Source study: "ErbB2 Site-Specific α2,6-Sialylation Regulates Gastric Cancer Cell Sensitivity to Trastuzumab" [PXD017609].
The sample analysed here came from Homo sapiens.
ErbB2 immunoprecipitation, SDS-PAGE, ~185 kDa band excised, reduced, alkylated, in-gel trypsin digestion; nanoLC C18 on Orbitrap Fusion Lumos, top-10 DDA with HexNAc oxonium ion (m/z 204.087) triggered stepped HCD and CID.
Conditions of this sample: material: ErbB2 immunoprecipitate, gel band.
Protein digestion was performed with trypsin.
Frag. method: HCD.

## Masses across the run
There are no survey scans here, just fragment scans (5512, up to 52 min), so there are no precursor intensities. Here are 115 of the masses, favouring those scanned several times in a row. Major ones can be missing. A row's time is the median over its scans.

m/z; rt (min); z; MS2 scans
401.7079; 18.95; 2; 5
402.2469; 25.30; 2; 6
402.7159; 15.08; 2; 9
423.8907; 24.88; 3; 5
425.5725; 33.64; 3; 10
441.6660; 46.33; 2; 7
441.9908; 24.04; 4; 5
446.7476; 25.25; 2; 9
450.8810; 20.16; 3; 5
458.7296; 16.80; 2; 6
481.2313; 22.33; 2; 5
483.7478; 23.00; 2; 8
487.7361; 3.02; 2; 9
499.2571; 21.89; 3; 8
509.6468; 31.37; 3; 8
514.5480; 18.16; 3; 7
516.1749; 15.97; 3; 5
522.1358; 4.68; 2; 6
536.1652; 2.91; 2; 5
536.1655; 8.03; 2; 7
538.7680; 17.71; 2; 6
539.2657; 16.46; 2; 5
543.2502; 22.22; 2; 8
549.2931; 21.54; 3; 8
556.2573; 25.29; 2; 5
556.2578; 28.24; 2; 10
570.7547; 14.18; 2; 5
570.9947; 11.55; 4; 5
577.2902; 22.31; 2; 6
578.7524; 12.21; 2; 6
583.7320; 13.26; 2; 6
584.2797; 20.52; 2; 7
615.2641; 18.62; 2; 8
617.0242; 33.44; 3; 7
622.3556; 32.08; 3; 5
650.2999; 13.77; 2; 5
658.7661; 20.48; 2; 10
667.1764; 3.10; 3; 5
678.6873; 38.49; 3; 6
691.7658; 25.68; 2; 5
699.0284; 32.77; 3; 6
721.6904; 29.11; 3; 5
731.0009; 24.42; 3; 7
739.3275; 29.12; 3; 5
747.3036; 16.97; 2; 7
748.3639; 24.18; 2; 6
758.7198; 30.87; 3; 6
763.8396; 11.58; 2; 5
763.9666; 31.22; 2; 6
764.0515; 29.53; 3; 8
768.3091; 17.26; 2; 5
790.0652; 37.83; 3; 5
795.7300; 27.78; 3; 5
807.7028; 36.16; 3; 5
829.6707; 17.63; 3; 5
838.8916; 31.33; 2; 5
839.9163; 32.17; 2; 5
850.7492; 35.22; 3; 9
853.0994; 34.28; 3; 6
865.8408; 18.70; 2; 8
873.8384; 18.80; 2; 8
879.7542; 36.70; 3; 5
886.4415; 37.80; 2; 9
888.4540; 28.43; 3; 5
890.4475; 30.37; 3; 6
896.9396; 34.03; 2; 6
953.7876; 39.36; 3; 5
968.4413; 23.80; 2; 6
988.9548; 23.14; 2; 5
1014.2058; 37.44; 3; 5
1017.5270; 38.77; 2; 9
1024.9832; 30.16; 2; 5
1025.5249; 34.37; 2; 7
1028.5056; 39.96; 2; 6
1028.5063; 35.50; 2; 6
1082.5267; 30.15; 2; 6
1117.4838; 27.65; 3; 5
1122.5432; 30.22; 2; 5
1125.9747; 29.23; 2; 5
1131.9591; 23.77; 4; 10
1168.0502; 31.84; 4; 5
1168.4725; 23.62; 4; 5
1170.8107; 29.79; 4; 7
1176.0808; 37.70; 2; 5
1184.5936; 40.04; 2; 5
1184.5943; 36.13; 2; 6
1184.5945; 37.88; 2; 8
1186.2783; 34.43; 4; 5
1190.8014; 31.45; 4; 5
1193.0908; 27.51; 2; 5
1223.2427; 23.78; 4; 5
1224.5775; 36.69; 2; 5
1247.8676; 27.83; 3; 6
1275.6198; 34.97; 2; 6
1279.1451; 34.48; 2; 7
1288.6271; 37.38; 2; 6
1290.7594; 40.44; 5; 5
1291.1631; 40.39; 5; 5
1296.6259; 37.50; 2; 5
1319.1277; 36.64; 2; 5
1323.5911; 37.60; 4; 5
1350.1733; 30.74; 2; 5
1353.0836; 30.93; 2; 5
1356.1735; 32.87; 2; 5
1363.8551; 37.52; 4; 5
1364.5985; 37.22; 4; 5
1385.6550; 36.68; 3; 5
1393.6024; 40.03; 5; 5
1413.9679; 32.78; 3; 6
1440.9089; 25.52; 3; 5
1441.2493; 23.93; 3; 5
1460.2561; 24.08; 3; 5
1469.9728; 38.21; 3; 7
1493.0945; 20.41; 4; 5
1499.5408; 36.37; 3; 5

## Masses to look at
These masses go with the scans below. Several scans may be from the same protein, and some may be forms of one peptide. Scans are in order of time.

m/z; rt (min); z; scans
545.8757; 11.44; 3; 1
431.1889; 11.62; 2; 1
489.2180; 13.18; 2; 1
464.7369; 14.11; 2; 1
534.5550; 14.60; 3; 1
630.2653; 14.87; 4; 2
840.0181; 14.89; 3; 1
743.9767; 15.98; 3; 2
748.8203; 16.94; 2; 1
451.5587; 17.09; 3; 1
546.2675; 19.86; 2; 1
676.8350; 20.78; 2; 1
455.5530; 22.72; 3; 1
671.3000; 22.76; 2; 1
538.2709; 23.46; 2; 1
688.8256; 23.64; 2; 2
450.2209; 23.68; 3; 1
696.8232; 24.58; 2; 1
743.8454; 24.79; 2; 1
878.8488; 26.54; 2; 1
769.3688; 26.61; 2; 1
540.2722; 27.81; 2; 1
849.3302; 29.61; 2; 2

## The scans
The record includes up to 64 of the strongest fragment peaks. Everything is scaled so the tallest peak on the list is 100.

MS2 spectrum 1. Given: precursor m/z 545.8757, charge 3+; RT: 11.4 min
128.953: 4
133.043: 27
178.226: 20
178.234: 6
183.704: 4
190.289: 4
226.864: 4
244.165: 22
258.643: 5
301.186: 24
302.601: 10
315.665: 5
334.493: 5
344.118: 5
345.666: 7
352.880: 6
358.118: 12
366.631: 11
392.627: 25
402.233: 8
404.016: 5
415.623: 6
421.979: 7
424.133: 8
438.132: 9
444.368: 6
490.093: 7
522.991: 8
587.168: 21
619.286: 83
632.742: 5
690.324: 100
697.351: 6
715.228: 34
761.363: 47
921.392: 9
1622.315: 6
Annotation: 690.324 = y7 | 619.286 = y6 | 761.363 = y8 | 715.228 = b5 | 133.043 = a1 | 301.186 = y3 | 244.165 = y2 | 587.168 = b4 | 358.118 = b5++ | 921.392 = y9 | 438.132 = b6++ | 402.233 = y4 | 345.666 = y7++
Proposed peptide: C[+57.0215]C[+57.0215]HEQC[+57.0215]AAGC[+57.0215]TGPK, 99%
From: Receptor tyrosine-protein kinase erbB-2 (ERBB2, P04626)

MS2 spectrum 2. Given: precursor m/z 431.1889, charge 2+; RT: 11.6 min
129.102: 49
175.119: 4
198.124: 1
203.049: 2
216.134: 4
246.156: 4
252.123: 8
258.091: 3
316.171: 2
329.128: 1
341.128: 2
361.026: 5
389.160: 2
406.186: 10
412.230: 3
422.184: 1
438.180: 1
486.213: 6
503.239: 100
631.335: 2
Annotation: 503.239 = y4 | 406.186 = y3 | 252.123 = y4++ | 486.213 = y4-NH3 | 175.119 = y1 | 246.156 = y2 | 216.134 = int SK | 258.091 = int PC[+57.0215] | 341.128 = b3-H2O | 203.049 = a2 | 631.335 = y5 | 389.160 = y3-NH3 | 316.171 = y5++ | 329.128 = int PC[+57.0215]A | 198.124 = int SK-H2O | 438.180 = b4-H2O | 422.184 = precursor-H2O++
Proposed peptide: C[+39.9949]SKPC[+57.0215]AR, 75%
From: Receptor tyrosine-protein kinase erbB-2 (ERBB2, P04626), if the peptide is right

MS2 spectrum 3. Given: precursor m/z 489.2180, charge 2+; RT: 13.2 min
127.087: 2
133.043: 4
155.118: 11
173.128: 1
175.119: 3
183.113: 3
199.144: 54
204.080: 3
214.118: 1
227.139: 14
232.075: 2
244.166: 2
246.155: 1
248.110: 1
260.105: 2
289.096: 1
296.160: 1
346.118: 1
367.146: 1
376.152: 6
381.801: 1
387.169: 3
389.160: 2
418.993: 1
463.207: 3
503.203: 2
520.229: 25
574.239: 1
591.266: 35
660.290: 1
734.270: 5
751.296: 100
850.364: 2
Annotation: 751.296 = y7 | 199.144 = a2 | 591.266 = y6 | 520.229 = y5 | 227.139 = b2 | 376.152 = y7++ | 734.270 = y7-NH3 | 133.043 = immonium C(cam) | 175.119 = y1 | 387.169 = b3 | 204.080 = int C[+57.0215]A-CO | 463.207 = y4 | 850.364 = y8 | 260.105 = int VC[+57.0215] | 232.075 = int C[+57.0215]A | 503.203 = y5-NH3 | 389.160 = y3-NH3 | 346.118 = int C[+57.0215]AGG | 574.239 = y6-NH3 | 289.096 = int C[+57.0215]AG | 246.155 = y2
Proposed peptide: [+26.0157]-TVC[+57.0215]AGGC[+57.0215]AR, 85%
From: Receptor tyrosine-protein kinase erbB-2 (ERBB2, P04626)

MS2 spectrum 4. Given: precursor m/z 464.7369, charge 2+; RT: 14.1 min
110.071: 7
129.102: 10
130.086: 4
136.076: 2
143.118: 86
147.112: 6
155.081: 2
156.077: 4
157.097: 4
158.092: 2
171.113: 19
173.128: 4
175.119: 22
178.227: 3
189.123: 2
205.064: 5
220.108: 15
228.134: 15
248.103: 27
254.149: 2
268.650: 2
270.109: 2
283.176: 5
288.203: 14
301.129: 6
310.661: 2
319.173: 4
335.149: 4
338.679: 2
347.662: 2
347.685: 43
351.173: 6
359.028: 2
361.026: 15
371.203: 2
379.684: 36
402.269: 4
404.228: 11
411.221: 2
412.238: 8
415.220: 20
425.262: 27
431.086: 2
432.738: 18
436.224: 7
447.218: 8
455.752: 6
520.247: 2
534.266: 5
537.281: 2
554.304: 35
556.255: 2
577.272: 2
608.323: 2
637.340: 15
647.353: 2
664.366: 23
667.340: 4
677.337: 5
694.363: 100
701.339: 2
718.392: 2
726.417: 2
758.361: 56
Annotation: 694.363 = y6-CH4SO | 143.118 = a2 | 758.361 = y6 | 347.685 = y6-CH4SO++ | 379.684 = y6++ | 554.304 = y4 | 425.262 = y3 | 175.119 = y1 | 171.113 = b2 | 432.738 = precursor-CH4SO++ | 228.134 = b3 | 637.340 = y5-CH4SO | 288.203 = y2 | 404.228 = y7-CH4SO++ | 110.071 = immonium H | 436.224 = y7++ | 351.173 = y5++ | 205.064 = int GM[+15.9949] | 319.173 = y5-CH4SO++ | 268.650 = y4-H2O++ | 577.272 = b6-CH4SO | 701.339 = y5 | 158.092 = y1-NH3 | 537.281 = y4-NH3
Proposed peptide: GLGM[+15.9949]EHLR, 99%
From: Receptor tyrosine-protein kinase erbB-2 (ERBB2, P04626)

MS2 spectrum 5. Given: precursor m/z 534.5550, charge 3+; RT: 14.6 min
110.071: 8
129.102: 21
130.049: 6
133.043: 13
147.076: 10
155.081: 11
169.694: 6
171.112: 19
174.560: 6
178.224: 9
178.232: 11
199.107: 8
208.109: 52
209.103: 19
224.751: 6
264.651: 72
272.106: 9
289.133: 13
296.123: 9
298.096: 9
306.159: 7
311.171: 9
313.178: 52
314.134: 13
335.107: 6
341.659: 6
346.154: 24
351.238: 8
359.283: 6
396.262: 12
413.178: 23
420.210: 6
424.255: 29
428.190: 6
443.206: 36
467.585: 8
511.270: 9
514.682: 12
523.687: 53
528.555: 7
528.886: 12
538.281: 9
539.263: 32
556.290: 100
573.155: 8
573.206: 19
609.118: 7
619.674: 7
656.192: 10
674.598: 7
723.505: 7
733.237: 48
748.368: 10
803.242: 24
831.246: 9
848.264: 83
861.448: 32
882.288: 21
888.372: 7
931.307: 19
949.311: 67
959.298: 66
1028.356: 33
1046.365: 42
Annotation: 556.290 = b5 | 848.264 = y6 | 949.311 = y7 | 523.687 = y8++ | 733.237 = y5 | 1046.365 = y8 | 443.206 = b4 | 1028.356 = y8-H2O | 539.263 = b5-NH3 | 346.154 = b3 | 413.178 = y3 | 171.112 = int PT-CO | 573.206 = y4 | 931.307 = y7-H2O | 314.134 = int PTD | 289.133 = b2 | 133.043 = a1 | 396.262 = int KGPL | 514.682 = y8-H2O++ | 528.886 = precursor-H2O+++ 13C | 155.081 = int GP | 147.076 = y1 | 272.106 = b2-NH3 | 831.246 = y6-NH3 | 538.281 = b5-H2O | 296.123 = int PTD-H2O | 298.096 = int C[+57.0215]H | 573.155 = int DC[+57.0215]C[+57.0215]H | 199.107 = int PT | 110.071 = immonium H | 528.555 = precursor-H2O+++ | 130.049 = y1-NH3
Proposed peptide: C[+57.0215]KGPLPTDC[+57.0215]C[+57.0215]HEQ, 99%
From: Receptor tyrosine-protein kinase erbB-2 (ERBB2, P04626)

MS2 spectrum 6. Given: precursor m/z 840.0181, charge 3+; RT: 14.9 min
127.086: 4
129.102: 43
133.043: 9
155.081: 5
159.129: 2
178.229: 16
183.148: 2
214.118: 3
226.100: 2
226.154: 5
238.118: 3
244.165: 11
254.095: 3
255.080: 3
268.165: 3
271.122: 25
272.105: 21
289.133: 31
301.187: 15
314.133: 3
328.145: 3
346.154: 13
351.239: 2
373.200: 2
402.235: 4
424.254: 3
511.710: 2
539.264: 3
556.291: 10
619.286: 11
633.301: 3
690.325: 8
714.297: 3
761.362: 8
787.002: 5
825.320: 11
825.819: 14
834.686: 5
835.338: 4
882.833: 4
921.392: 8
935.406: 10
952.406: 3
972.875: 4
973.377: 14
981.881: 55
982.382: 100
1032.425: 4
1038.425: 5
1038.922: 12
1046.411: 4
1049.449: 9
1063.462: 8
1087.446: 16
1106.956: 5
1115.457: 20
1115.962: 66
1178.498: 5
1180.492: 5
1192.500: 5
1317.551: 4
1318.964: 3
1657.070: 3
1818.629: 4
Relative to scan 1, this peptide measures about 882.43 Da heavier. The peaks in common include scan 1's y2, y3, y4, y6, y7 and y8.
Annotation: 982.382 = y17++ 13C | 981.881 = y17++ | 129.102 = y1-H2O | 289.133 = b2 | 271.122 = b2-H2O | 272.105 = b2-NH3 | 1115.457 = y20++ | 301.187 = y3 | 973.377 = y17-NH3++ | 825.819 = y14++ 13C | 346.154 = b3 | 825.320 = y14++ | 619.286 = y6 | 244.165 = y2 | 935.406 = y9 | 556.291 = b5 | 133.043 = a1 | 690.325 = y7 | 1063.462 = y10 | 761.362 = y8 | 155.081 = int GP | 1106.956 = y20-NH3++ | 1192.500 = y11 | 226.154 = y2-H2O | 1038.425 = y18++ | 882.833 = y15++ | 127.086 = int GP-CO | 402.235 = y4 | 972.875 = y17-H2O++ | 539.264 = b5-NH3 | 314.133 = int PTD | 328.145 = b3-H2O | 268.165 = int GPL
Proposed peptide: C[+57.0215]KGPLPTDC[+57.0215]C[+57.0215]HEQC[+71.0371]AAGC[+57.0215]TGPK, 90%
From: Receptor tyrosine-protein kinase erbB-2 (ERBB2, P04626)

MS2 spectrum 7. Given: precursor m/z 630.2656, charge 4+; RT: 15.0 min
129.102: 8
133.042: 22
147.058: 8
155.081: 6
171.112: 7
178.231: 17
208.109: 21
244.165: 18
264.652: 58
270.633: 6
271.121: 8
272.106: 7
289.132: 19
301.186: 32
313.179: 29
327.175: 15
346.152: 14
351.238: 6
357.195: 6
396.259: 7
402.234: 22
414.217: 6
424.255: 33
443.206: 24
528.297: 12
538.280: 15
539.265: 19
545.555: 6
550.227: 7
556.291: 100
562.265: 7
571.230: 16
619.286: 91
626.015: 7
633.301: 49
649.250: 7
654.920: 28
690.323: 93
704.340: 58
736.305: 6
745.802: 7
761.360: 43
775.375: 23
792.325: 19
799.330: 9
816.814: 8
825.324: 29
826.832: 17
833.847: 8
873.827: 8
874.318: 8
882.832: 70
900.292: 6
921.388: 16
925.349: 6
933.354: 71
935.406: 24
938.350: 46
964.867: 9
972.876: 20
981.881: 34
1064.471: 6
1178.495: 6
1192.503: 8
The same neutral mass as scan 6, at another charge and at about the same time. Shared peaks include scan 6's y6, y7, y8, y9, y11, y14++, y15++ and y17++.
Annotation: 556.291 = b5 | 690.323 = y7 | 619.286 = y6 | 933.354 = y16++ | 882.832 = y15++ | 761.360 = y8 | 981.881 = y17++ | 301.186 = y3 | 825.324 = y14++ | 654.920 = y17+++ | 935.406 = y9 | 443.206 = b4 | 402.234 = y4 | 133.042 = a1 | 972.876 = y17-H2O++ | 792.325 = b13++ | 539.265 = b5-NH3 | 289.132 = b2 | 244.165 = y2 | 538.280 = b5-H2O | 327.175 = b6++ | 346.152 = b3 | 528.297 = a5 | 129.102 = y1-H2O | 873.827 = y15-H2O++ | 271.121 = b2-H2O | 1192.503 = y11 | 874.318 = y15-NH3++ | 272.106 = b2-NH3 | 562.265 = y5 | 396.259 = int KGPL | 155.081 = int GP
Proposed peptide: C[+57.0215]KGPLPTDC[+57.0215]C[+57.0215]HEQC[+71.0371]AAGC[+57.0215]TGPK, 90%
From: Receptor tyrosine-protein kinase erbB-2 (ERBB2, P04626)

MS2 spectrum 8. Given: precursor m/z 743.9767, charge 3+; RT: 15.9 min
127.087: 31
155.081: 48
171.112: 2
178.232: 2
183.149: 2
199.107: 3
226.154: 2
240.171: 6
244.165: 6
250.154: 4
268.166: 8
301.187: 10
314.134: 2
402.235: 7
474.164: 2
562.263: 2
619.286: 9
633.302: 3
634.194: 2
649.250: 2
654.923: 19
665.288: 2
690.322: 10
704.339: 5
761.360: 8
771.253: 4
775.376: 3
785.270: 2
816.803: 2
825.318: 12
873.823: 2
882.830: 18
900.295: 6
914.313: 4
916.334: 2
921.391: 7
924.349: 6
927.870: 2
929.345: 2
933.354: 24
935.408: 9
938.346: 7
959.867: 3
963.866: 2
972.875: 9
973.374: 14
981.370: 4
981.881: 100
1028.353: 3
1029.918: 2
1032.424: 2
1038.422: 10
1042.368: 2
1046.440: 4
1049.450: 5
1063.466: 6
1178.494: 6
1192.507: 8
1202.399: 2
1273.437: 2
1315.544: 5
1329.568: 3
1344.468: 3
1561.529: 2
Compared with scan 6, this peptide measures about 288.12 Da lighter. The peaks in common include scan 6's y4, y6, y7, y8, y14++, y15++, y17++ and y18++. Moved by the same mass: scan 6's b5 to 268.166 (b3 here).
Annotation: 981.881 = y17++ | 155.081 = b2 | 127.087 = a2 | 933.354 = y16++ | 654.923 = y17+++ | 882.830 = y15++ | 973.374 = y17-NH3++ | 825.318 = y14++ | 690.322 = y7 | 1038.422 = y18++ | 301.187 = y3 | 972.875 = y17-H2O++ | 619.286 = y6 | 268.166 = b3 | 761.360 = y8 | 921.391 = y9 | 402.235 = y4 | 244.165 = y2 | 924.349 = y16-H2O++ | 240.171 = a3 | 1178.494 = y11 | 1049.450 = y10 | 1315.544 = y12 | 250.154 = b3-H2O | 199.107 = int PT | 171.112 = int PT-CO | 314.134 = int PTD | 1029.918 = y18-NH3++ | 226.154 = y2-H2O | 1032.424 = y10-NH3 | 873.823 = y15-H2O++ | 785.270 = int PTDC[+71.0371]C[+57.0215]H | 816.803 = y14-NH3++ | 562.263 = y5
Proposed peptide: GPLPTDC[+71.0371]C[+57.0215]HEQC[+57.0215]AAGC[+57.0215]TGPK, 90%
From: Receptor tyrosine-protein kinase erbB-2 (ERBB2, P04626)

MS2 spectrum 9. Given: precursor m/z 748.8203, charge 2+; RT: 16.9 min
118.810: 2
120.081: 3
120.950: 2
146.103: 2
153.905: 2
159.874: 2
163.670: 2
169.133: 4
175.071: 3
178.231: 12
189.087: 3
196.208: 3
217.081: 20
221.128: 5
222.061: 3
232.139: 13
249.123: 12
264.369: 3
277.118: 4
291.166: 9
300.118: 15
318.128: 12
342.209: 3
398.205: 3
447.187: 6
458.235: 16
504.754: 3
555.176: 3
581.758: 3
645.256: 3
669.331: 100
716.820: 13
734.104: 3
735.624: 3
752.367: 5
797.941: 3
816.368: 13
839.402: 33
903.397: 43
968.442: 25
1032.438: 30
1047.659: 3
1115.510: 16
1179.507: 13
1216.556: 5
Annotation: 669.331 = y6 | 903.397 = y8 | 839.402 = y8-CH4SO | 1032.438 = y9 | 968.442 = y9-CH4SO | 217.081 = b2 | 458.235 = y4 | 1115.510 = y10-CH4SO | 300.118 = b3-H2O | 1179.507 = y10 | 816.368 = y7 | 716.820 = precursor-CH4SO++ | 232.139 = y2 | 249.123 = int TF | 318.128 = b3 | 447.187 = b4-H2O | 752.367 = y7-CH4SO | 221.128 = int TF-CO | 1216.556 = y11-CH4SO | 277.118 = int FE | 120.081 = immonium F | 189.087 = a2
Proposed peptide: TDTFESM[+15.9949]PNPEGR, 99%
From: Receptor tyrosine-protein kinase erbB-2 (ERBB2, P04626)

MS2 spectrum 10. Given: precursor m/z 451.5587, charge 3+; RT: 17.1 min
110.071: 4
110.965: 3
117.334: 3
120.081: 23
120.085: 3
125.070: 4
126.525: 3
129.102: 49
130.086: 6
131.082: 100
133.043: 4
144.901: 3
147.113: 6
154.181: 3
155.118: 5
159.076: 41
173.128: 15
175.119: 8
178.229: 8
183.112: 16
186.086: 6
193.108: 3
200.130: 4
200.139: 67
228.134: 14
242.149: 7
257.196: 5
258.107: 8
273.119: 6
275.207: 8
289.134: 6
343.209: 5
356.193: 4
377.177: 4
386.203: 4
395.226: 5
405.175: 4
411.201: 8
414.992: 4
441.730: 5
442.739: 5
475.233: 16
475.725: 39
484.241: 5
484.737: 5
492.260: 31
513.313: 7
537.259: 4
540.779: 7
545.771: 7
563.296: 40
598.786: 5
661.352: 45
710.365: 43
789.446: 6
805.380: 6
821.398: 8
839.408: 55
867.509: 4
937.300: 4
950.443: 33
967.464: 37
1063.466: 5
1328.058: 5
Annotation: 131.082 = a2 | 200.139 = int NI-CO | 839.408 = y7 | 129.102 = y1-H2O | 710.365 = y6 | 159.076 = b2 | 563.296 = y5 | 475.725 = y8-NH3++ | 967.464 = y8 | 950.443 = y8-NH3 | 492.260 = y4 | 120.081 = immonium F | 475.233 = y4-NH3 | 228.134 = int NI | 411.201 = y7-H2O++ | 821.398 = y7-H2O | 275.207 = y2 | 258.107 = int QE | 540.779 = y9++ | 242.149 = int IQ | 147.113 = y1 | 273.119 = b3 | 130.086 = y1-NH3 | 186.086 = int AN | 289.134 = int C[+57.0215]K | 484.241 = y8++ | 257.196 = y2-H2O | 356.193 = int NIQ | 405.175 = int QEF | 386.203 = b4 | 133.043 = immonium C(cam)
Proposed peptide: SANIQEFAGC[+57.0215]KK, 99%
From: Receptor tyrosine-protein kinase erbB-2 (ERBB2, P04626)

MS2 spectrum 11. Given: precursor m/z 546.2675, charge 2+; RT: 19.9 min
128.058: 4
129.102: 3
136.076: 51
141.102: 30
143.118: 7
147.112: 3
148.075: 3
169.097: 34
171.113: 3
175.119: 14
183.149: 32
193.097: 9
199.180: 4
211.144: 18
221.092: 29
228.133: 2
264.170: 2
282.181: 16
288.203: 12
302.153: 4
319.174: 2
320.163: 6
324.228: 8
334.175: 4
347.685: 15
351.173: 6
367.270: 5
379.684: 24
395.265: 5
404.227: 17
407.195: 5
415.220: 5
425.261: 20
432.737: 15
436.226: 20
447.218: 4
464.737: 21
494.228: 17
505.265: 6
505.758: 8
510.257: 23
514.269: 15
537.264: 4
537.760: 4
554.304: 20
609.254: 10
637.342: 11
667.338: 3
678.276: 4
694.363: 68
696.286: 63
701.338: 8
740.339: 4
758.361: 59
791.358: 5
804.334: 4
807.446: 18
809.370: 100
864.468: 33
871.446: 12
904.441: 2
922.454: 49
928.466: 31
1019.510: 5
Compared with scan 4, the neutral mass is about 163.06 Da heavier. Shared peaks include that scan's y2, y3, y4, y5, y5++, y6, y6++ and y7++. Shifted by that mass: that scan's b2 to 334.175 (b3 here).
Annotation: 694.363 = y6-CH4SO | 758.361 = y6 | 136.076 = immonium Y | 864.468 = y8-CH4SO | 928.466 = y8 | 221.092 = b2 | 379.684 = y6++ | 464.737 = y8++ | 436.226 = y7++ | 425.261 = y3 | 554.304 = y4 | 807.446 = y7-CH4SO | 404.227 = y7-CH4SO++ | 347.685 = y6-CH4SO++ | 514.269 = precursor-CH4SO++ | 432.737 = y8-CH4SO++ | 175.119 = y1 | 871.446 = y7 | 288.203 = y2 | 637.342 = y5-CH4SO | 193.097 = a2 | 701.338 = y5 | 351.173 = y5++ | 537.760 = precursor-NH3++ | 740.339 = b7-CH4SO | 804.334 = b7 | 334.175 = b3 | 537.264 = precursor-H2O++ | 228.133 = int GLG | 319.174 = y5-CH4SO++
Proposed peptide: YGLGM[+15.9949]EHLR, 99%
From: Receptor tyrosine-protein kinase erbB-2 (ERBB2, P04626)

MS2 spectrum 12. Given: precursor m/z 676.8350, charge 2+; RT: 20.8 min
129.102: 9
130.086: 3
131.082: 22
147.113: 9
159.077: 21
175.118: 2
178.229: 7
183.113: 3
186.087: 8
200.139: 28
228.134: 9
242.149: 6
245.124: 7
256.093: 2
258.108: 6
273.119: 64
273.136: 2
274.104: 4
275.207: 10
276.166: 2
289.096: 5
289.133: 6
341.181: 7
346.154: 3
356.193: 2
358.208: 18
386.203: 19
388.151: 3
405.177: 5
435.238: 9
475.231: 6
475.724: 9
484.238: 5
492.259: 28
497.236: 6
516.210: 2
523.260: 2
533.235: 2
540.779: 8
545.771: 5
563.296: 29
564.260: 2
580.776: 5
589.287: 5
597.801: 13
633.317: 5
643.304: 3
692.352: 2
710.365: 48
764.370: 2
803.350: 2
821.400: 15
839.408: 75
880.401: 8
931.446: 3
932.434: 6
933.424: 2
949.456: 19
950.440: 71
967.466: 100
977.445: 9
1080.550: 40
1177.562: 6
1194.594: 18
The same neutral mass as scan 10, at another charge, but 4 min later. Shared peaks include that scan's y2, y4, y5, y6, y7, y8, y8++ and y9++.
Annotation: 967.466 = y8 | 839.408 = y7 | 950.440 = y8-NH3 | 273.119 = b3 | 710.365 = y6 | 1080.550 = y9 | 563.296 = y5 | 200.139 = int NI-CO | 492.259 = y4 | 131.082 = a2 | 159.077 = b2 | 386.203 = b4 | 949.456 = y8-H2O | 358.208 = a4 | 1194.594 = y10 | 821.400 = y7-H2O | 597.801 = y10++ | 275.207 = y2 | 475.724 = y8-NH3++ | 129.102 = y1-H2O | 228.134 = int NI | 435.238 = y3 | 147.113 = y1 | 186.087 = int AN | 540.779 = y9++ | 245.124 = a3 | 289.133 = int C[+57.0215]K | 497.236 = b5-NH3 | 475.231 = y4-NH3 | 242.149 = int IQ | 1177.562 = y10-NH3 | 258.108 = int QE | 633.317 = y11++ | 484.238 = y8++ | 589.287 = y10-NH3++ | 405.177 = int QEF | 289.096 = int AGC[+57.0215] | 346.154 = int GC[+57.0215]K | 130.086 = y1-NH3 | 643.304 = b6 | 356.193 = int NIQ | 256.093 = b3-NH3
Proposed peptide: SANIQEFAGC[+57.0215]KK, 99%
From: Receptor tyrosine-protein kinase erbB-2 (ERBB2, P04626)

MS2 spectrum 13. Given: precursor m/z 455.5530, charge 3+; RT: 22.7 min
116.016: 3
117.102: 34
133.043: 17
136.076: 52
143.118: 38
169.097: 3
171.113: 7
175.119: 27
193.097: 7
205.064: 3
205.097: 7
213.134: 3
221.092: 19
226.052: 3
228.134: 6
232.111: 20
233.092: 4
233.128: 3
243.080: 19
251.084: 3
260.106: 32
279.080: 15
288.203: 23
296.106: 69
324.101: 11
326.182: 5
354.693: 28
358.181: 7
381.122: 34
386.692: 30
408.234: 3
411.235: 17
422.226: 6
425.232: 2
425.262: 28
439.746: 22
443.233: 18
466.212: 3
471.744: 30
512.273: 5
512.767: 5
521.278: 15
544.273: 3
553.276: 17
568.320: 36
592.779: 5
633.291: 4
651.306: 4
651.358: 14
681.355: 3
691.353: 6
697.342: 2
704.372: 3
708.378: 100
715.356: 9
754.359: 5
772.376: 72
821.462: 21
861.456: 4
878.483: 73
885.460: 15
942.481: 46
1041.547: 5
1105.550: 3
Against scan 11, the neutral mass is about 273.12 Da heavier. Recurring here: that scan's y1, y2 and y3.
Annotation: 708.378 = y6-CH4SO | 878.483 = y8-CH4SO | 772.376 = y6 | 296.106 = int C[+57.0215]Y-CO | 136.076 = immonium Y | 942.481 = y8 | 143.118 = int GL-CO | 568.320 = y4 | 381.122 = int C[+57.0215]YG | 260.106 = b2 | 386.692 = y6++ | 471.744 = y8++ | 354.693 = y6-CH4SO++ | 425.262 = y3 | 175.119 = y1 | 288.203 = y2 | 439.746 = y8-CH4SO++ | 821.462 = y7-CH4SO | 232.111 = a2 | 221.092 = int YG | 443.233 = y7++ | 553.276 = y9++ | 133.043 = immonium C(cam) | 411.235 = y7-CH4SO++ | 521.278 = y9-CH4SO++ | 885.460 = y7 | 651.358 = y5-CH4SO | 324.101 = int C[+57.0215]Y | 715.356 = y5 | 171.113 = int GL | 358.181 = y5++ | 193.097 = int YG-CO | 228.134 = int GLG | 1041.547 = y9-CH4SO | 326.182 = y5-CH4SO++ | 754.359 = y6-H2O | 633.291 = y10++ | 544.273 = y9-H2O++ | 408.234 = y3-NH3 | 213.134 = y3++ | 1105.550 = y9 | 205.064 = int GM[+15.9949] | 697.342 = y5-H2O
Proposed peptide: VC[+57.0215]YGLGM[+15.9949]E[+14.0157]HLR, 90%
From: Receptor tyrosine-protein kinase erbB-2 (ERBB2, P04626)

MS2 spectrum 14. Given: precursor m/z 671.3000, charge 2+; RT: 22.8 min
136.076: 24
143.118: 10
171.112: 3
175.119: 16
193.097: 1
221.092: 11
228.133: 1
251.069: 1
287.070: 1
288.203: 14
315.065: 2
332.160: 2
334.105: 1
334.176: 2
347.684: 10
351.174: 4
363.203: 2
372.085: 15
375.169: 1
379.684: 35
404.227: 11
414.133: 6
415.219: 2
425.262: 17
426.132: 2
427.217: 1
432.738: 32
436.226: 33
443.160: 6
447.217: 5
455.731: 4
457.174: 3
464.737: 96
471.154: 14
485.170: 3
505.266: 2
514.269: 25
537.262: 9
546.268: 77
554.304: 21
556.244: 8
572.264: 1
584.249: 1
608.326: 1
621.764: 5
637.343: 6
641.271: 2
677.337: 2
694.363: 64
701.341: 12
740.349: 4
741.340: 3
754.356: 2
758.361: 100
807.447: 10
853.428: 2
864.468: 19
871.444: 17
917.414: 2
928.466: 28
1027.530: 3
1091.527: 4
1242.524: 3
Relative to scan 13, the neutral mass is about 23.05 Da lighter. The peaks in common include scan 13's y1, y2 and y3. Moved by the same mass, divided by the ion's charge: that scan's y10++ to 621.764.
Annotation: 758.361 = y6 | 464.737 = y8++ | 546.268 = y9++ | 694.363 = y6-CH4SO | 379.684 = y6++ | 436.226 = y7++ | 432.738 = y8-CH4SO++ | 928.466 = y8 | 514.269 = y9-CH4SO++ | 136.076 = immonium Y | 554.304 = y4 | 864.468 = y8-CH4SO | 871.444 = y7 | 425.262 = y3 | 175.119 = y1 | 372.085 = int C[+47.9847]YG | 288.203 = y2 | 471.154 = b4 | 701.341 = y5 | 404.227 = y7-CH4SO++ | 221.092 = int YG | 347.684 = y6-CH4SO++ | 807.447 = y7-CH4SO | 143.118 = int GL-CO | 537.262 = y9-H2O++ | 443.160 = a4 | 637.343 = y5-CH4SO | 414.133 = b3 | 621.764 = y10++ | 740.349 = y6-H2O | 351.174 = y5++ | 1091.527 = y9 | 455.731 = y8-H2O++ | 171.112 = int GL | 485.170 = int C[+47.9847]YGL | 741.340 = y6-NH3 | 1242.524 = y10 | 1027.530 = y9-CH4SO | 334.176 = int YGL | 853.428 = y7-H2O | 315.065 = int C[+47.9847]Y | 193.097 = int YG-CO | 287.070 = int C[+47.9847]Y-CO | 427.217 = y7-H2O++ | 228.133 = int GLG | 334.105 = int GM[+15.9949]E | 375.169 = int GLGM[+15.9949] | 251.069 = b2
Proposed peptide: VC[+47.9847]YGLGM[+15.9949]EHLR, 90%
From: Receptor tyrosine-protein kinase erbB-2 (ERBB2, P04626)

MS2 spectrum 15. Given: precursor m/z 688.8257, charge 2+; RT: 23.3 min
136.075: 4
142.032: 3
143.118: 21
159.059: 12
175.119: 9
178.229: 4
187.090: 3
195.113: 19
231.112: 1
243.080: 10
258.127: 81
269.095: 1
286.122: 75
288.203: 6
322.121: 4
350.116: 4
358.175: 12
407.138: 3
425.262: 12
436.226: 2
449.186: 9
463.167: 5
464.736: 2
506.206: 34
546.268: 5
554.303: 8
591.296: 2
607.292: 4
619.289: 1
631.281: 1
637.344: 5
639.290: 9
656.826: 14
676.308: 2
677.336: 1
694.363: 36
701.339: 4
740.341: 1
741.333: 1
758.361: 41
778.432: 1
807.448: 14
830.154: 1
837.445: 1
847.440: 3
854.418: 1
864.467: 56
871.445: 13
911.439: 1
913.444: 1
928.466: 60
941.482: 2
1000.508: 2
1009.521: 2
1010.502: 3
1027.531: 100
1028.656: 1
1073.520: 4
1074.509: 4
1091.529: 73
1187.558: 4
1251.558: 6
Against scan 13, this peptide measures about 12.00 Da heavier. The peaks in common include that scan's y1, y2 and y3.
Annotation: 1027.531 = y9-CH4SO | 258.127 = a2 | 286.122 = b2 | 1091.529 = y9 | 928.466 = y8 | 864.467 = y8-CH4SO | 758.361 = y6 | 694.363 = y6-CH4SO | 506.206 = b4 | 656.826 = precursor-CH4SO++ | 807.448 = y7-CH4SO | 871.445 = y7 | 425.262 = y3 | 449.186 = b3 | 175.119 = y1 | 554.303 = y4 | 1251.558 = y10 | 288.203 = y2 | 546.268 = y9++ | 637.344 = y5-CH4SO | 701.339 = y5 | 1074.509 = y9-NH3 | 1187.558 = y10-CH4SO | 136.075 = immonium Y | 1073.520 = y9-H2O | 676.308 = b6 | 436.226 = y7++ | 464.736 = y8++ | 591.296 = a5 | 911.439 = y8-NH3 | 619.289 = b5 | 854.418 = y7-NH3 | 741.333 = y6-NH3
Proposed peptide: [+26.0157]-VC[+57.0215]YGLGM[+15.9949]EHLR, 85%
From: Receptor tyrosine-protein kinase erbB-2 (ERBB2, P04626)

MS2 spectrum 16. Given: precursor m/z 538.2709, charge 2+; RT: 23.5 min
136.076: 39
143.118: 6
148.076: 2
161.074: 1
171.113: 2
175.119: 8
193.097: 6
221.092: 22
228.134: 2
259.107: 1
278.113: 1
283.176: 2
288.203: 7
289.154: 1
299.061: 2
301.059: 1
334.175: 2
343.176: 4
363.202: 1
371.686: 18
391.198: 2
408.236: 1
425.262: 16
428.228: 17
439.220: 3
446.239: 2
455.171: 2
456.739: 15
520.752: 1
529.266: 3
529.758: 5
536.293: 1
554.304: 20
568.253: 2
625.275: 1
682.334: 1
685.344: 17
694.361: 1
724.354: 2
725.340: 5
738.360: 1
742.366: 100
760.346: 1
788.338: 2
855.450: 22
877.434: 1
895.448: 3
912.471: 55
Relative to scan 11, the neutral mass is about 15.99 Da lighter. Recurring here: that scan's b2, b3, y1, y2, y3 and y4. Shifted by that mass, divided by the ion's charge: scan 11's b7 to 788.338, y5 to 685.344, y5++ to 343.176, y6 to 742.366, y6++ to 371.686.
Annotation: 742.366 = y6 | 912.471 = y8 | 136.076 = immonium Y | 855.450 = y7 | 221.092 = b2 | 554.304 = y4 | 371.686 = y6++ | 685.344 = y5 | 428.228 = y7++ | 425.262 = y3 | 456.739 = y8++ | 175.119 = y1 | 288.203 = y2 | 143.118 = int GL-CO | 193.097 = a2 | 725.340 = y6-NH3 | 529.758 = precursor-NH3++ | 343.176 = y5++ | 529.266 = precursor-H2O++ | 895.448 = y8-NH3 | 228.134 = int GLG | 171.113 = int GL | 391.198 = b4 | 455.171 = int GMEH | 724.354 = y6-H2O | 334.175 = b3 | 788.338 = b7 | 363.202 = a4 | 408.236 = y3-NH3 | 760.346 = a7 | 536.293 = y4-H2O
Proposed peptide: YGLGMEHLR, 99%
From: Receptor tyrosine-protein kinase erbB-2 (ERBB2, P04626)

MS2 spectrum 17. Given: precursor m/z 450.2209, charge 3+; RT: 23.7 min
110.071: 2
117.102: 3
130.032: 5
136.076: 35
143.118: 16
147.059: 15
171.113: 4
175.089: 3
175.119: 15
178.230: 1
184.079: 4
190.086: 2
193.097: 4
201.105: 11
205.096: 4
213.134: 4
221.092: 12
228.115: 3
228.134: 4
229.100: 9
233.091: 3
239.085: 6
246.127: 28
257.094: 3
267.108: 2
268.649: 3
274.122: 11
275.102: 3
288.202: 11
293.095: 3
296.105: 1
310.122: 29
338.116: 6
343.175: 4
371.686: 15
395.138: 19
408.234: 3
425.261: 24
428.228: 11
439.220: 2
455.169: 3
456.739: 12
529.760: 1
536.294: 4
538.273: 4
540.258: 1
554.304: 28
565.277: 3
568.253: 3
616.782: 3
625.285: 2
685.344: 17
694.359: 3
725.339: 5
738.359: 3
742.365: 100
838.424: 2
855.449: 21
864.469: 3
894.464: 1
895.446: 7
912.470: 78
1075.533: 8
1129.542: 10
Against scan 16, this peptide measures about 273.11 Da heavier. The peaks in common include that scan's y5, y5++, y6, y6++, y7, y7++, y8 and y8++.
Annotation: 742.365 = y6 | 912.470 = y8 | 136.076 = immonium Y | 310.122 = int C[+71.0371]Y-CO | 554.304 = y4 | 246.127 = a2 | 425.261 = y3 | 855.449 = y7 | 395.138 = int C[+71.0371]YG | 685.344 = y5 | 143.118 = int GL-CO | 175.119 = y1 | 371.686 = y6++ | 221.092 = int YG | 456.739 = y8++ | 428.228 = y7++ | 274.122 = b2 | 288.202 = y2 | 1075.533 = y9 | 895.446 = y8-NH3 | 338.116 = int C[+71.0371]Y | 725.339 = y6-NH3 | 193.097 = int YG-CO | 538.273 = y9++ | 171.113 = int GL | 343.175 = y5++ | 536.294 = y4-H2O | 213.134 = y3++ | 228.134 = int GLG | 408.234 = y3-NH3 | 268.649 = y4-H2O++ | 616.782 = y10-NH3++ | 455.169 = int GMEH | 110.071 = immonium H | 267.108 = int EH | 838.424 = y7-NH3 | 529.760 = y9-NH3++ | 894.464 = y8-H2O
Proposed peptide: VC[+71.0371]YGLGMEHLR, 70%
From: Receptor tyrosine-protein kinase erbB-2 (ERBB2, P04626), if the peptide is right

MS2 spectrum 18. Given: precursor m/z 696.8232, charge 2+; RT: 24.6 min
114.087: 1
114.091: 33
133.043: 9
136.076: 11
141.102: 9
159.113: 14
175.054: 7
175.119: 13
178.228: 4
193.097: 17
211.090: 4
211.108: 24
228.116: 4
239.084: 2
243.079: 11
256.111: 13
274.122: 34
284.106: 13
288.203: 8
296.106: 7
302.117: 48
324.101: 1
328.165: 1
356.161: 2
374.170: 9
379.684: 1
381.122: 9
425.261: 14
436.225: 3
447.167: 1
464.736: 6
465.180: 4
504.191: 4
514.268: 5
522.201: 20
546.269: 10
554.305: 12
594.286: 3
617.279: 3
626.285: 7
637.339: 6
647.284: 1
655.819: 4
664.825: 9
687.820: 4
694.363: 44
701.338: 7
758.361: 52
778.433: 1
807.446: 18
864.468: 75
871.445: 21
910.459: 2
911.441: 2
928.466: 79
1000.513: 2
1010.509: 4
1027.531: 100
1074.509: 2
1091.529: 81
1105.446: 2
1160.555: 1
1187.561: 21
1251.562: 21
Against scan 15, the neutral mass is about 16.00 Da heavier. Recurring here: scan 15's y6, y7, y7++, y8, y8++, y9, y9++ and y10. Shifted by that mass: that scan's b2 to 302.117, b3 to 465.180, b4 to 522.201.
Annotation: 1027.531 = y9-CH4SO | 1091.529 = y9 | 928.466 = y8 | 864.468 = y8-CH4SO | 758.361 = y6 | 302.117 = b2 | 694.363 = y6-CH4SO | 274.122 = a2 | 114.091 = a1 | 1251.562 = y10 | 871.445 = y7 | 1187.561 = y10-CH4SO | 522.201 = b4 | 807.446 = y7-CH4SO | 425.261 = y3 | 175.119 = y1 | 284.106 = b2-H2O | 554.305 = y4 | 136.076 = immonium Y | 546.269 = y9++ | 133.043 = immonium C(cam) | 664.825 = precursor-CH4SO++ | 381.122 = int C[+57.0215]YG | 288.203 = y2 | 296.106 = int C[+57.0215]Y-CO | 701.338 = y5 | 626.285 = y10++ | 637.339 = y5-CH4SO | 464.736 = y8++ | 514.268 = y9-CH4SO++ | 687.820 = precursor-H2O++ | 504.191 = b4-H2O | 465.180 = b3 | 436.225 = y7++ | 617.279 = b5-H2O | 594.286 = y10-CH4SO++ | 1074.509 = y9-NH3 | 911.441 = y8-NH3 | 910.459 = y8-H2O | 1105.446 = b9 | 324.101 = int C[+57.0215]Y | 379.684 = y6++ | 447.167 = b3-H2O
Proposed peptide: [+42.0106]-VC[+57.0215]YGLGM[+15.9949]EHLR, 75%
From: Receptor tyrosine-protein kinase erbB-2 (ERBB2, P04626), if the peptide is right

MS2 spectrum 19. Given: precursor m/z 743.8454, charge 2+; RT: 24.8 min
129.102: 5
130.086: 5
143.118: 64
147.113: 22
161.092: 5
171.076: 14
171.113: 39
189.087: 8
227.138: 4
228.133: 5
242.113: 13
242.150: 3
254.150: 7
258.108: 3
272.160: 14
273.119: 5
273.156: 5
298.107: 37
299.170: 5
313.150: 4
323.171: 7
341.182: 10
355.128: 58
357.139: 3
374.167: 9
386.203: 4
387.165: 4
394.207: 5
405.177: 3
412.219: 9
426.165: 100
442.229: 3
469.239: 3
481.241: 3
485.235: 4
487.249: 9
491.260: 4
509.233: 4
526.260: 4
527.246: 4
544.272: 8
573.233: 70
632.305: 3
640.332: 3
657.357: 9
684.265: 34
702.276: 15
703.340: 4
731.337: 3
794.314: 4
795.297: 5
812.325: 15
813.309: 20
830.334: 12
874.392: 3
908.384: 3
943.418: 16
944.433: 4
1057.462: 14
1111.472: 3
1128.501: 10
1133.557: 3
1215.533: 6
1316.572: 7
Annotation: 426.165 = y4 | 573.233 = y5 | 143.118 = a2 | 355.128 = y3 | 171.113 = b2 | 298.107 = y2 | 684.265 = y6-H2O | 147.113 = y1 | 813.309 = y7-NH3 | 943.418 = y8 | 702.276 = y6 | 812.325 = y7-H2O | 1057.462 = y9 | 171.076 = int TS-H2O | 272.160 = b3 | 830.334 = y7 | 341.182 = b4-H2O | 1128.501 = y10 | 412.219 = b5-H2O | 374.167 = int TSAN | 657.357 = b7 | 544.272 = b6 | 189.087 = int TS | 1316.572 = y12 | 254.150 = b3-H2O | 1215.533 = y11 | 161.092 = int TS-CO | 130.086 = y1-NH3 | 228.133 = int NI | 129.102 = y1-H2O | 299.170 = int ANI | 273.119 = int SAN | 485.235 = int NIQE | 527.246 = b6-NH3 | 386.203 = int SANI | 526.260 = b6-H2O | 387.165 = int QEF-H2O | 1111.472 = y10-NH3 | 405.177 = int QEF | 640.332 = b7-NH3 | 258.108 = int QE | 242.150 = int IQ
Proposed peptide: AVTSANIQEFAGC[+47.9847]K, 90%
From: Receptor tyrosine-protein kinase erbB-2 (ERBB2, P04626)

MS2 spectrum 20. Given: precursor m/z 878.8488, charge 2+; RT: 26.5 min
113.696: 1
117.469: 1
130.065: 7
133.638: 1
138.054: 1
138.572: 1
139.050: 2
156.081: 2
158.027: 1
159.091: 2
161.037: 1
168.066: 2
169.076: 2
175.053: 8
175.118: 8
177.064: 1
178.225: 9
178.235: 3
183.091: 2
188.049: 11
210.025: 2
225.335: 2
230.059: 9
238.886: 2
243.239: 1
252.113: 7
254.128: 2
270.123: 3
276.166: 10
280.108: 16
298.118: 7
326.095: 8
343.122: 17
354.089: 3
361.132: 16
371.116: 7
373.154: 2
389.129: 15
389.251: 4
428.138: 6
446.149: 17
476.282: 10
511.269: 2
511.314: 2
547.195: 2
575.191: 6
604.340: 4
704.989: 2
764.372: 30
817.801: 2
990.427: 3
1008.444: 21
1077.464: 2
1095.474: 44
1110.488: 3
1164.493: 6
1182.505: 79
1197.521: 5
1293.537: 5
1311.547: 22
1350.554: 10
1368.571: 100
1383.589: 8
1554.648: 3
Annotation: 1368.571 = y12 | 1182.505 = y10 | 1095.474 = y9 | 764.372 = y6 | 1311.547 = y11 | 1008.444 = y8 | 446.149 = b3 | 361.132 = a2 | 389.129 = b2 | 1350.554 = y12-H2O | 476.282 = y4 | 276.166 = y2 | 175.118 = y1 | 175.053 = a1 | 371.116 = b2-H2O | 575.191 = b4 | 428.138 = b3-H2O | 1164.493 = y10-H2O | 1293.537 = y11-H2O | 604.340 = y5 | 389.251 = y3 | 1554.648 = y13 | 990.427 = y8-H2O | 159.091 = immonium W | 1077.464 = y9-H2O | 547.195 = a4 | 373.154 = int WGE
Proposed peptide: [+42.0106]-C[+57.0215]WGESSEDC[+57.0215]QSLTR, 85%
From: Receptor tyrosine-protein kinase erbB-2 (ERBB2, P04626)

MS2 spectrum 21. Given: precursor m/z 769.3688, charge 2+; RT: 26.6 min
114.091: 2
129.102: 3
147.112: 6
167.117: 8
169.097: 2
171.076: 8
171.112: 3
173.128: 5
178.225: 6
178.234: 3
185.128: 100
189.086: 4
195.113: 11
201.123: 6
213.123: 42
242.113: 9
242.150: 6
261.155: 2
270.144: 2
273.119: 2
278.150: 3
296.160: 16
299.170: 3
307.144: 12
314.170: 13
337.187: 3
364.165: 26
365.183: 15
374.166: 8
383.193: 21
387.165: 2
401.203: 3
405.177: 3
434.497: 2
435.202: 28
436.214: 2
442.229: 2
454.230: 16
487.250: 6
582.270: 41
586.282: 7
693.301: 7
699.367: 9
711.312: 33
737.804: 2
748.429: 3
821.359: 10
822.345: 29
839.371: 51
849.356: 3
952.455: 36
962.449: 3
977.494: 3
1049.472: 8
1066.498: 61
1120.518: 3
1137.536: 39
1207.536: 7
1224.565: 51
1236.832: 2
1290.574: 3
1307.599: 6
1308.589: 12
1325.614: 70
Annotation: 185.128 = a2 | 1325.614 = y12 | 1066.498 = y9 | 1224.565 = y11 | 839.371 = y7 | 213.123 = b2 | 582.270 = y5 | 1137.536 = y10 | 952.455 = y8 | 711.312 = y6 | 822.345 = y7-NH3 | 435.202 = y4 | 364.165 = y3 | 383.193 = b4-H2O | 454.230 = b5-H2O | 296.160 = b3-H2O | 314.170 = b3 | 1308.589 = y12-NH3 | 307.144 = y2 | 195.113 = b2-H2O | 821.359 = y7-H2O | 699.367 = b7 | 1049.472 = y9-NH3 | 171.076 = int TS-H2O | 374.166 = int TSAN | 1207.536 = y11-NH3 | 693.301 = y6-H2O | 586.282 = b6 | 201.123 = int VT | 242.150 = int IQ | 1307.599 = y12-H2O | 147.112 = y1 | 173.128 = int VT-CO | 189.086 = int TS | 299.170 = int ANI | 129.102 = y1-H2O | 1120.518 = y10-NH3 | 401.203 = b4 | 405.177 = int QEF | 273.119 = int SAN | 387.165 = int QEF-H2O
Proposed peptide: [+42.0106]-AVTSANIQEFAGC[+57.0215]K, 80%
From: Receptor tyrosine-protein kinase erbB-2 (ERBB2, P04626), if the peptide is right

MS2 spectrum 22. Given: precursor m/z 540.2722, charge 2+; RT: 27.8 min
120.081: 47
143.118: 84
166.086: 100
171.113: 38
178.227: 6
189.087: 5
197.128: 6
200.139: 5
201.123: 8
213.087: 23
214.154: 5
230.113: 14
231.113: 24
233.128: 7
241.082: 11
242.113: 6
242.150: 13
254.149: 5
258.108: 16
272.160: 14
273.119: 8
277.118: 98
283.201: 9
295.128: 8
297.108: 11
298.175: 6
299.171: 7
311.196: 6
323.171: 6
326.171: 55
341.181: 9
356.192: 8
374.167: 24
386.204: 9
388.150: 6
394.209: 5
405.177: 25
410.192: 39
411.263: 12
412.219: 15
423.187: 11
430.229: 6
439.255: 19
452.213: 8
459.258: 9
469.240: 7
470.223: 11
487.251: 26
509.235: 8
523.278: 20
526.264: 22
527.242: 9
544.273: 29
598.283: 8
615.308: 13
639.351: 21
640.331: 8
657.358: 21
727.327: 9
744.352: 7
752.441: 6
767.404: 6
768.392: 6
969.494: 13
Against scan 19, this peptide measures about 407.15 Da lighter. The peaks in common include that scan's b2, b3, b6 and b7. Shifted by that mass: that scan's y5 to 166.086 (y1 here), y6 to 295.128 (y2 here), y7 to 423.187 (y3 here).
Annotation: 166.086 = y1 | 277.118 = y2-H2O | 143.118 = a2 | 120.081 = immonium F | 171.113 = b2 | 544.273 = b6 | 405.177 = y3-H2O | 374.167 = int TSAN | 526.264 = b6-H2O | 639.351 = b7-H2O | 657.358 = b7 | 258.108 = int QE | 412.219 = b5-H2O | 230.113 = int QE-CO | 272.160 = b3 | 242.150 = int IQ | 423.187 = y3 | 341.181 = b4-H2O | 527.242 = b6-NH3 | 386.204 = int SANI | 356.192 = int NIQ | 273.119 = int SAN | 640.331 = b7-NH3 | 295.128 = y2 | 201.123 = int VT | 299.171 = int ANI | 430.229 = b5 | 767.404 = b8-H2O | 768.392 = b8-NH3 | 254.149 = b3-H2O | 189.087 = int TS | 214.154 = int IQ-CO
Proposed peptide: AVTSANIQEF, 99%
From: Receptor tyrosine-protein kinase erbB-2 (ERBB2, P04626)

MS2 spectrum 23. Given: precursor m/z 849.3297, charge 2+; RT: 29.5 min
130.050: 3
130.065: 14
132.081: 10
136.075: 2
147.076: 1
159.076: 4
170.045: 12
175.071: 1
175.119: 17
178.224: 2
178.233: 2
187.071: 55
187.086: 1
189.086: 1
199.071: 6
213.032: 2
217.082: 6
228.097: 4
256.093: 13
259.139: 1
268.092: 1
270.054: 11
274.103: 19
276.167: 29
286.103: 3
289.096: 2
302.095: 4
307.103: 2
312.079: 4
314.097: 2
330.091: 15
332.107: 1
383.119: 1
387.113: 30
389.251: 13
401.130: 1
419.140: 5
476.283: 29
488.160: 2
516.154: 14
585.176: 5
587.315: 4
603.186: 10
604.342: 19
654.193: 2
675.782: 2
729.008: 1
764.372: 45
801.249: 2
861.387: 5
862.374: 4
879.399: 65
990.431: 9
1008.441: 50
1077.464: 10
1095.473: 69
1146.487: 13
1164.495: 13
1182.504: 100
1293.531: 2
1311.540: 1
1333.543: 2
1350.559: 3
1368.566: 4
Relative to scan 20, this peptide measures about 59.04 Da lighter. The peaks in common include that scan's y4, y5, y6, y8, y9, y10, y11 and y12. Shifted by that mass: scan 20's b2 to 330.091, b3 to 387.113, b4 to 516.154.
Annotation: 1182.504 = y10 | 1095.473 = y9 | 879.399 = y7 | 187.071 = int GE | 1008.441 = y8 | 764.372 = y6 | 387.113 = b3 | 476.283 = y4 | 276.167 = y2 | 604.342 = y5 | 274.103 = int GES | 175.119 = y1 | 330.091 = b2 | 516.154 = b4 | 389.251 = y3 | 256.093 = int GES-H2O | 1164.495 = y10-H2O | 603.186 = b5 | 1077.464 = y9-H2O | 990.431 = y8-H2O | 217.082 = int ES | 199.071 = int ES-H2O | 419.140 = int SSED | 585.176 = b5-H2O | 861.387 = y7-H2O | 302.095 = a2 | 862.374 = y7-NH3 | 312.079 = b2-H2O | 1368.566 = y12 | 159.076 = int GE-CO | 587.315 = y5-NH3 | 1350.559 = y12-H2O | 675.782 = y12-H2O++ | 801.249 = b7-H2O | 488.160 = a4 | 289.096 = int C[+57.0215]Q | 1293.531 = y11-H2O | 314.097 = int SED-H2O | 175.071 = int SS | 147.076 = int SS-CO | 332.107 = int SED | 1311.540 = y11 | 189.086 = int ES-CO | 259.139 = y2-NH3
Proposed peptide: C[+39.9949]WGESSEDC[+57.0215]QSLTR, 75%
From: Receptor tyrosine-protein kinase erbB-2 (ERBB2, P04626), if the peptide is right

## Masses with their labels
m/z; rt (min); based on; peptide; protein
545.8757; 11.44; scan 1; C[+57.0215]C[+57.0215]HEQC[+57.0215]AAGC[+57.0215]TGPK; ERBB2
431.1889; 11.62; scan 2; C[+39.9949]SKPC[+57.0215]AR (uncertain); ERBB2, if the peptide is right
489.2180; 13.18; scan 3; [+26.0157]-TVC[+57.0215]AGGC[+57.0215]AR; ERBB2
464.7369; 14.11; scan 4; GLGM[+15.9949]EHLR; ERBB2
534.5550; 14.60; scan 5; C[+57.0215]KGPLPTDC[+57.0215]C[+57.0215]HEQ; ERBB2
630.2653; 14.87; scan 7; C[+57.0215]KGPLPTDC[+57.0215]C[+57.0215]HEQC[+71.0371]AAGC[+57.0215]TGPK; ERBB2
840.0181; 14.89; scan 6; C[+57.0215]KGPLPTDC[+57.0215]C[+57.0215]HEQC[+71.0371]AAGC[+57.0215]TGPK; ERBB2
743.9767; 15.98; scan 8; GPLPTDC[+71.0371]C[+57.0215]HEQC[+57.0215]AAGC[+57.0215]TGPK; ERBB2
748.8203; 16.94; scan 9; TDTFESM[+15.9949]PNPEGR; ERBB2
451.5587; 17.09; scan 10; SANIQEFAGC[+57.0215]KK; ERBB2
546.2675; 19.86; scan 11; YGLGM[+15.9949]EHLR; ERBB2
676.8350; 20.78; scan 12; SANIQEFAGC[+57.0215]KK; ERBB2
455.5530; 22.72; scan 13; VC[+57.0215]YGLGM[+15.9949]E[+14.0157]HLR; ERBB2
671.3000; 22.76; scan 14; VC[+47.9847]YGLGM[+15.9949]EHLR; ERBB2
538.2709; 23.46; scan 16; YGLGMEHLR; ERBB2
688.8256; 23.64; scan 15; [+26.0157]-VC[+57.0215]YGLGM[+15.9949]EHLR; ERBB2
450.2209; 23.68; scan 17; VC[+71.0371]YGLGMEHLR (uncertain); ERBB2, if the peptide is right
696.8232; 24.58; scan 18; [+42.0106]-VC[+57.0215]YGLGM[+15.9949]EHLR (uncertain); ERBB2, if the peptide is right
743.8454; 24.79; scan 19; AVTSANIQEFAGC[+47.9847]K; ERBB2
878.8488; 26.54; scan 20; [+42.0106]-C[+57.0215]WGESSEDC[+57.0215]QSLTR; ERBB2
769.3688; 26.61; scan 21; [+42.0106]-AVTSANIQEFAGC[+57.0215]K (uncertain); ERBB2, if the peptide is right
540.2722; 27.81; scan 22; AVTSANIQEF; ERBB2
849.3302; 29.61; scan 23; C[+39.9949]WGESSEDC[+57.0215]QSLTR (uncertain); ERBB2, if the peptide is right

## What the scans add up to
- Scans 1, 3, 4, 5, 6, 7, 8, 9, 10, 11, 12, 13, 14, 15, 16, 19, 20 and 22: 13 peptides of Receptor tyrosine-protein kinase erbB-2 (ERBB2, P04626). These scans cover residues 204-248, 276-288, 341-351 and 355-369 of its 1255 residues. Scans 2, 17, 18, 21 and 23 may belong here too.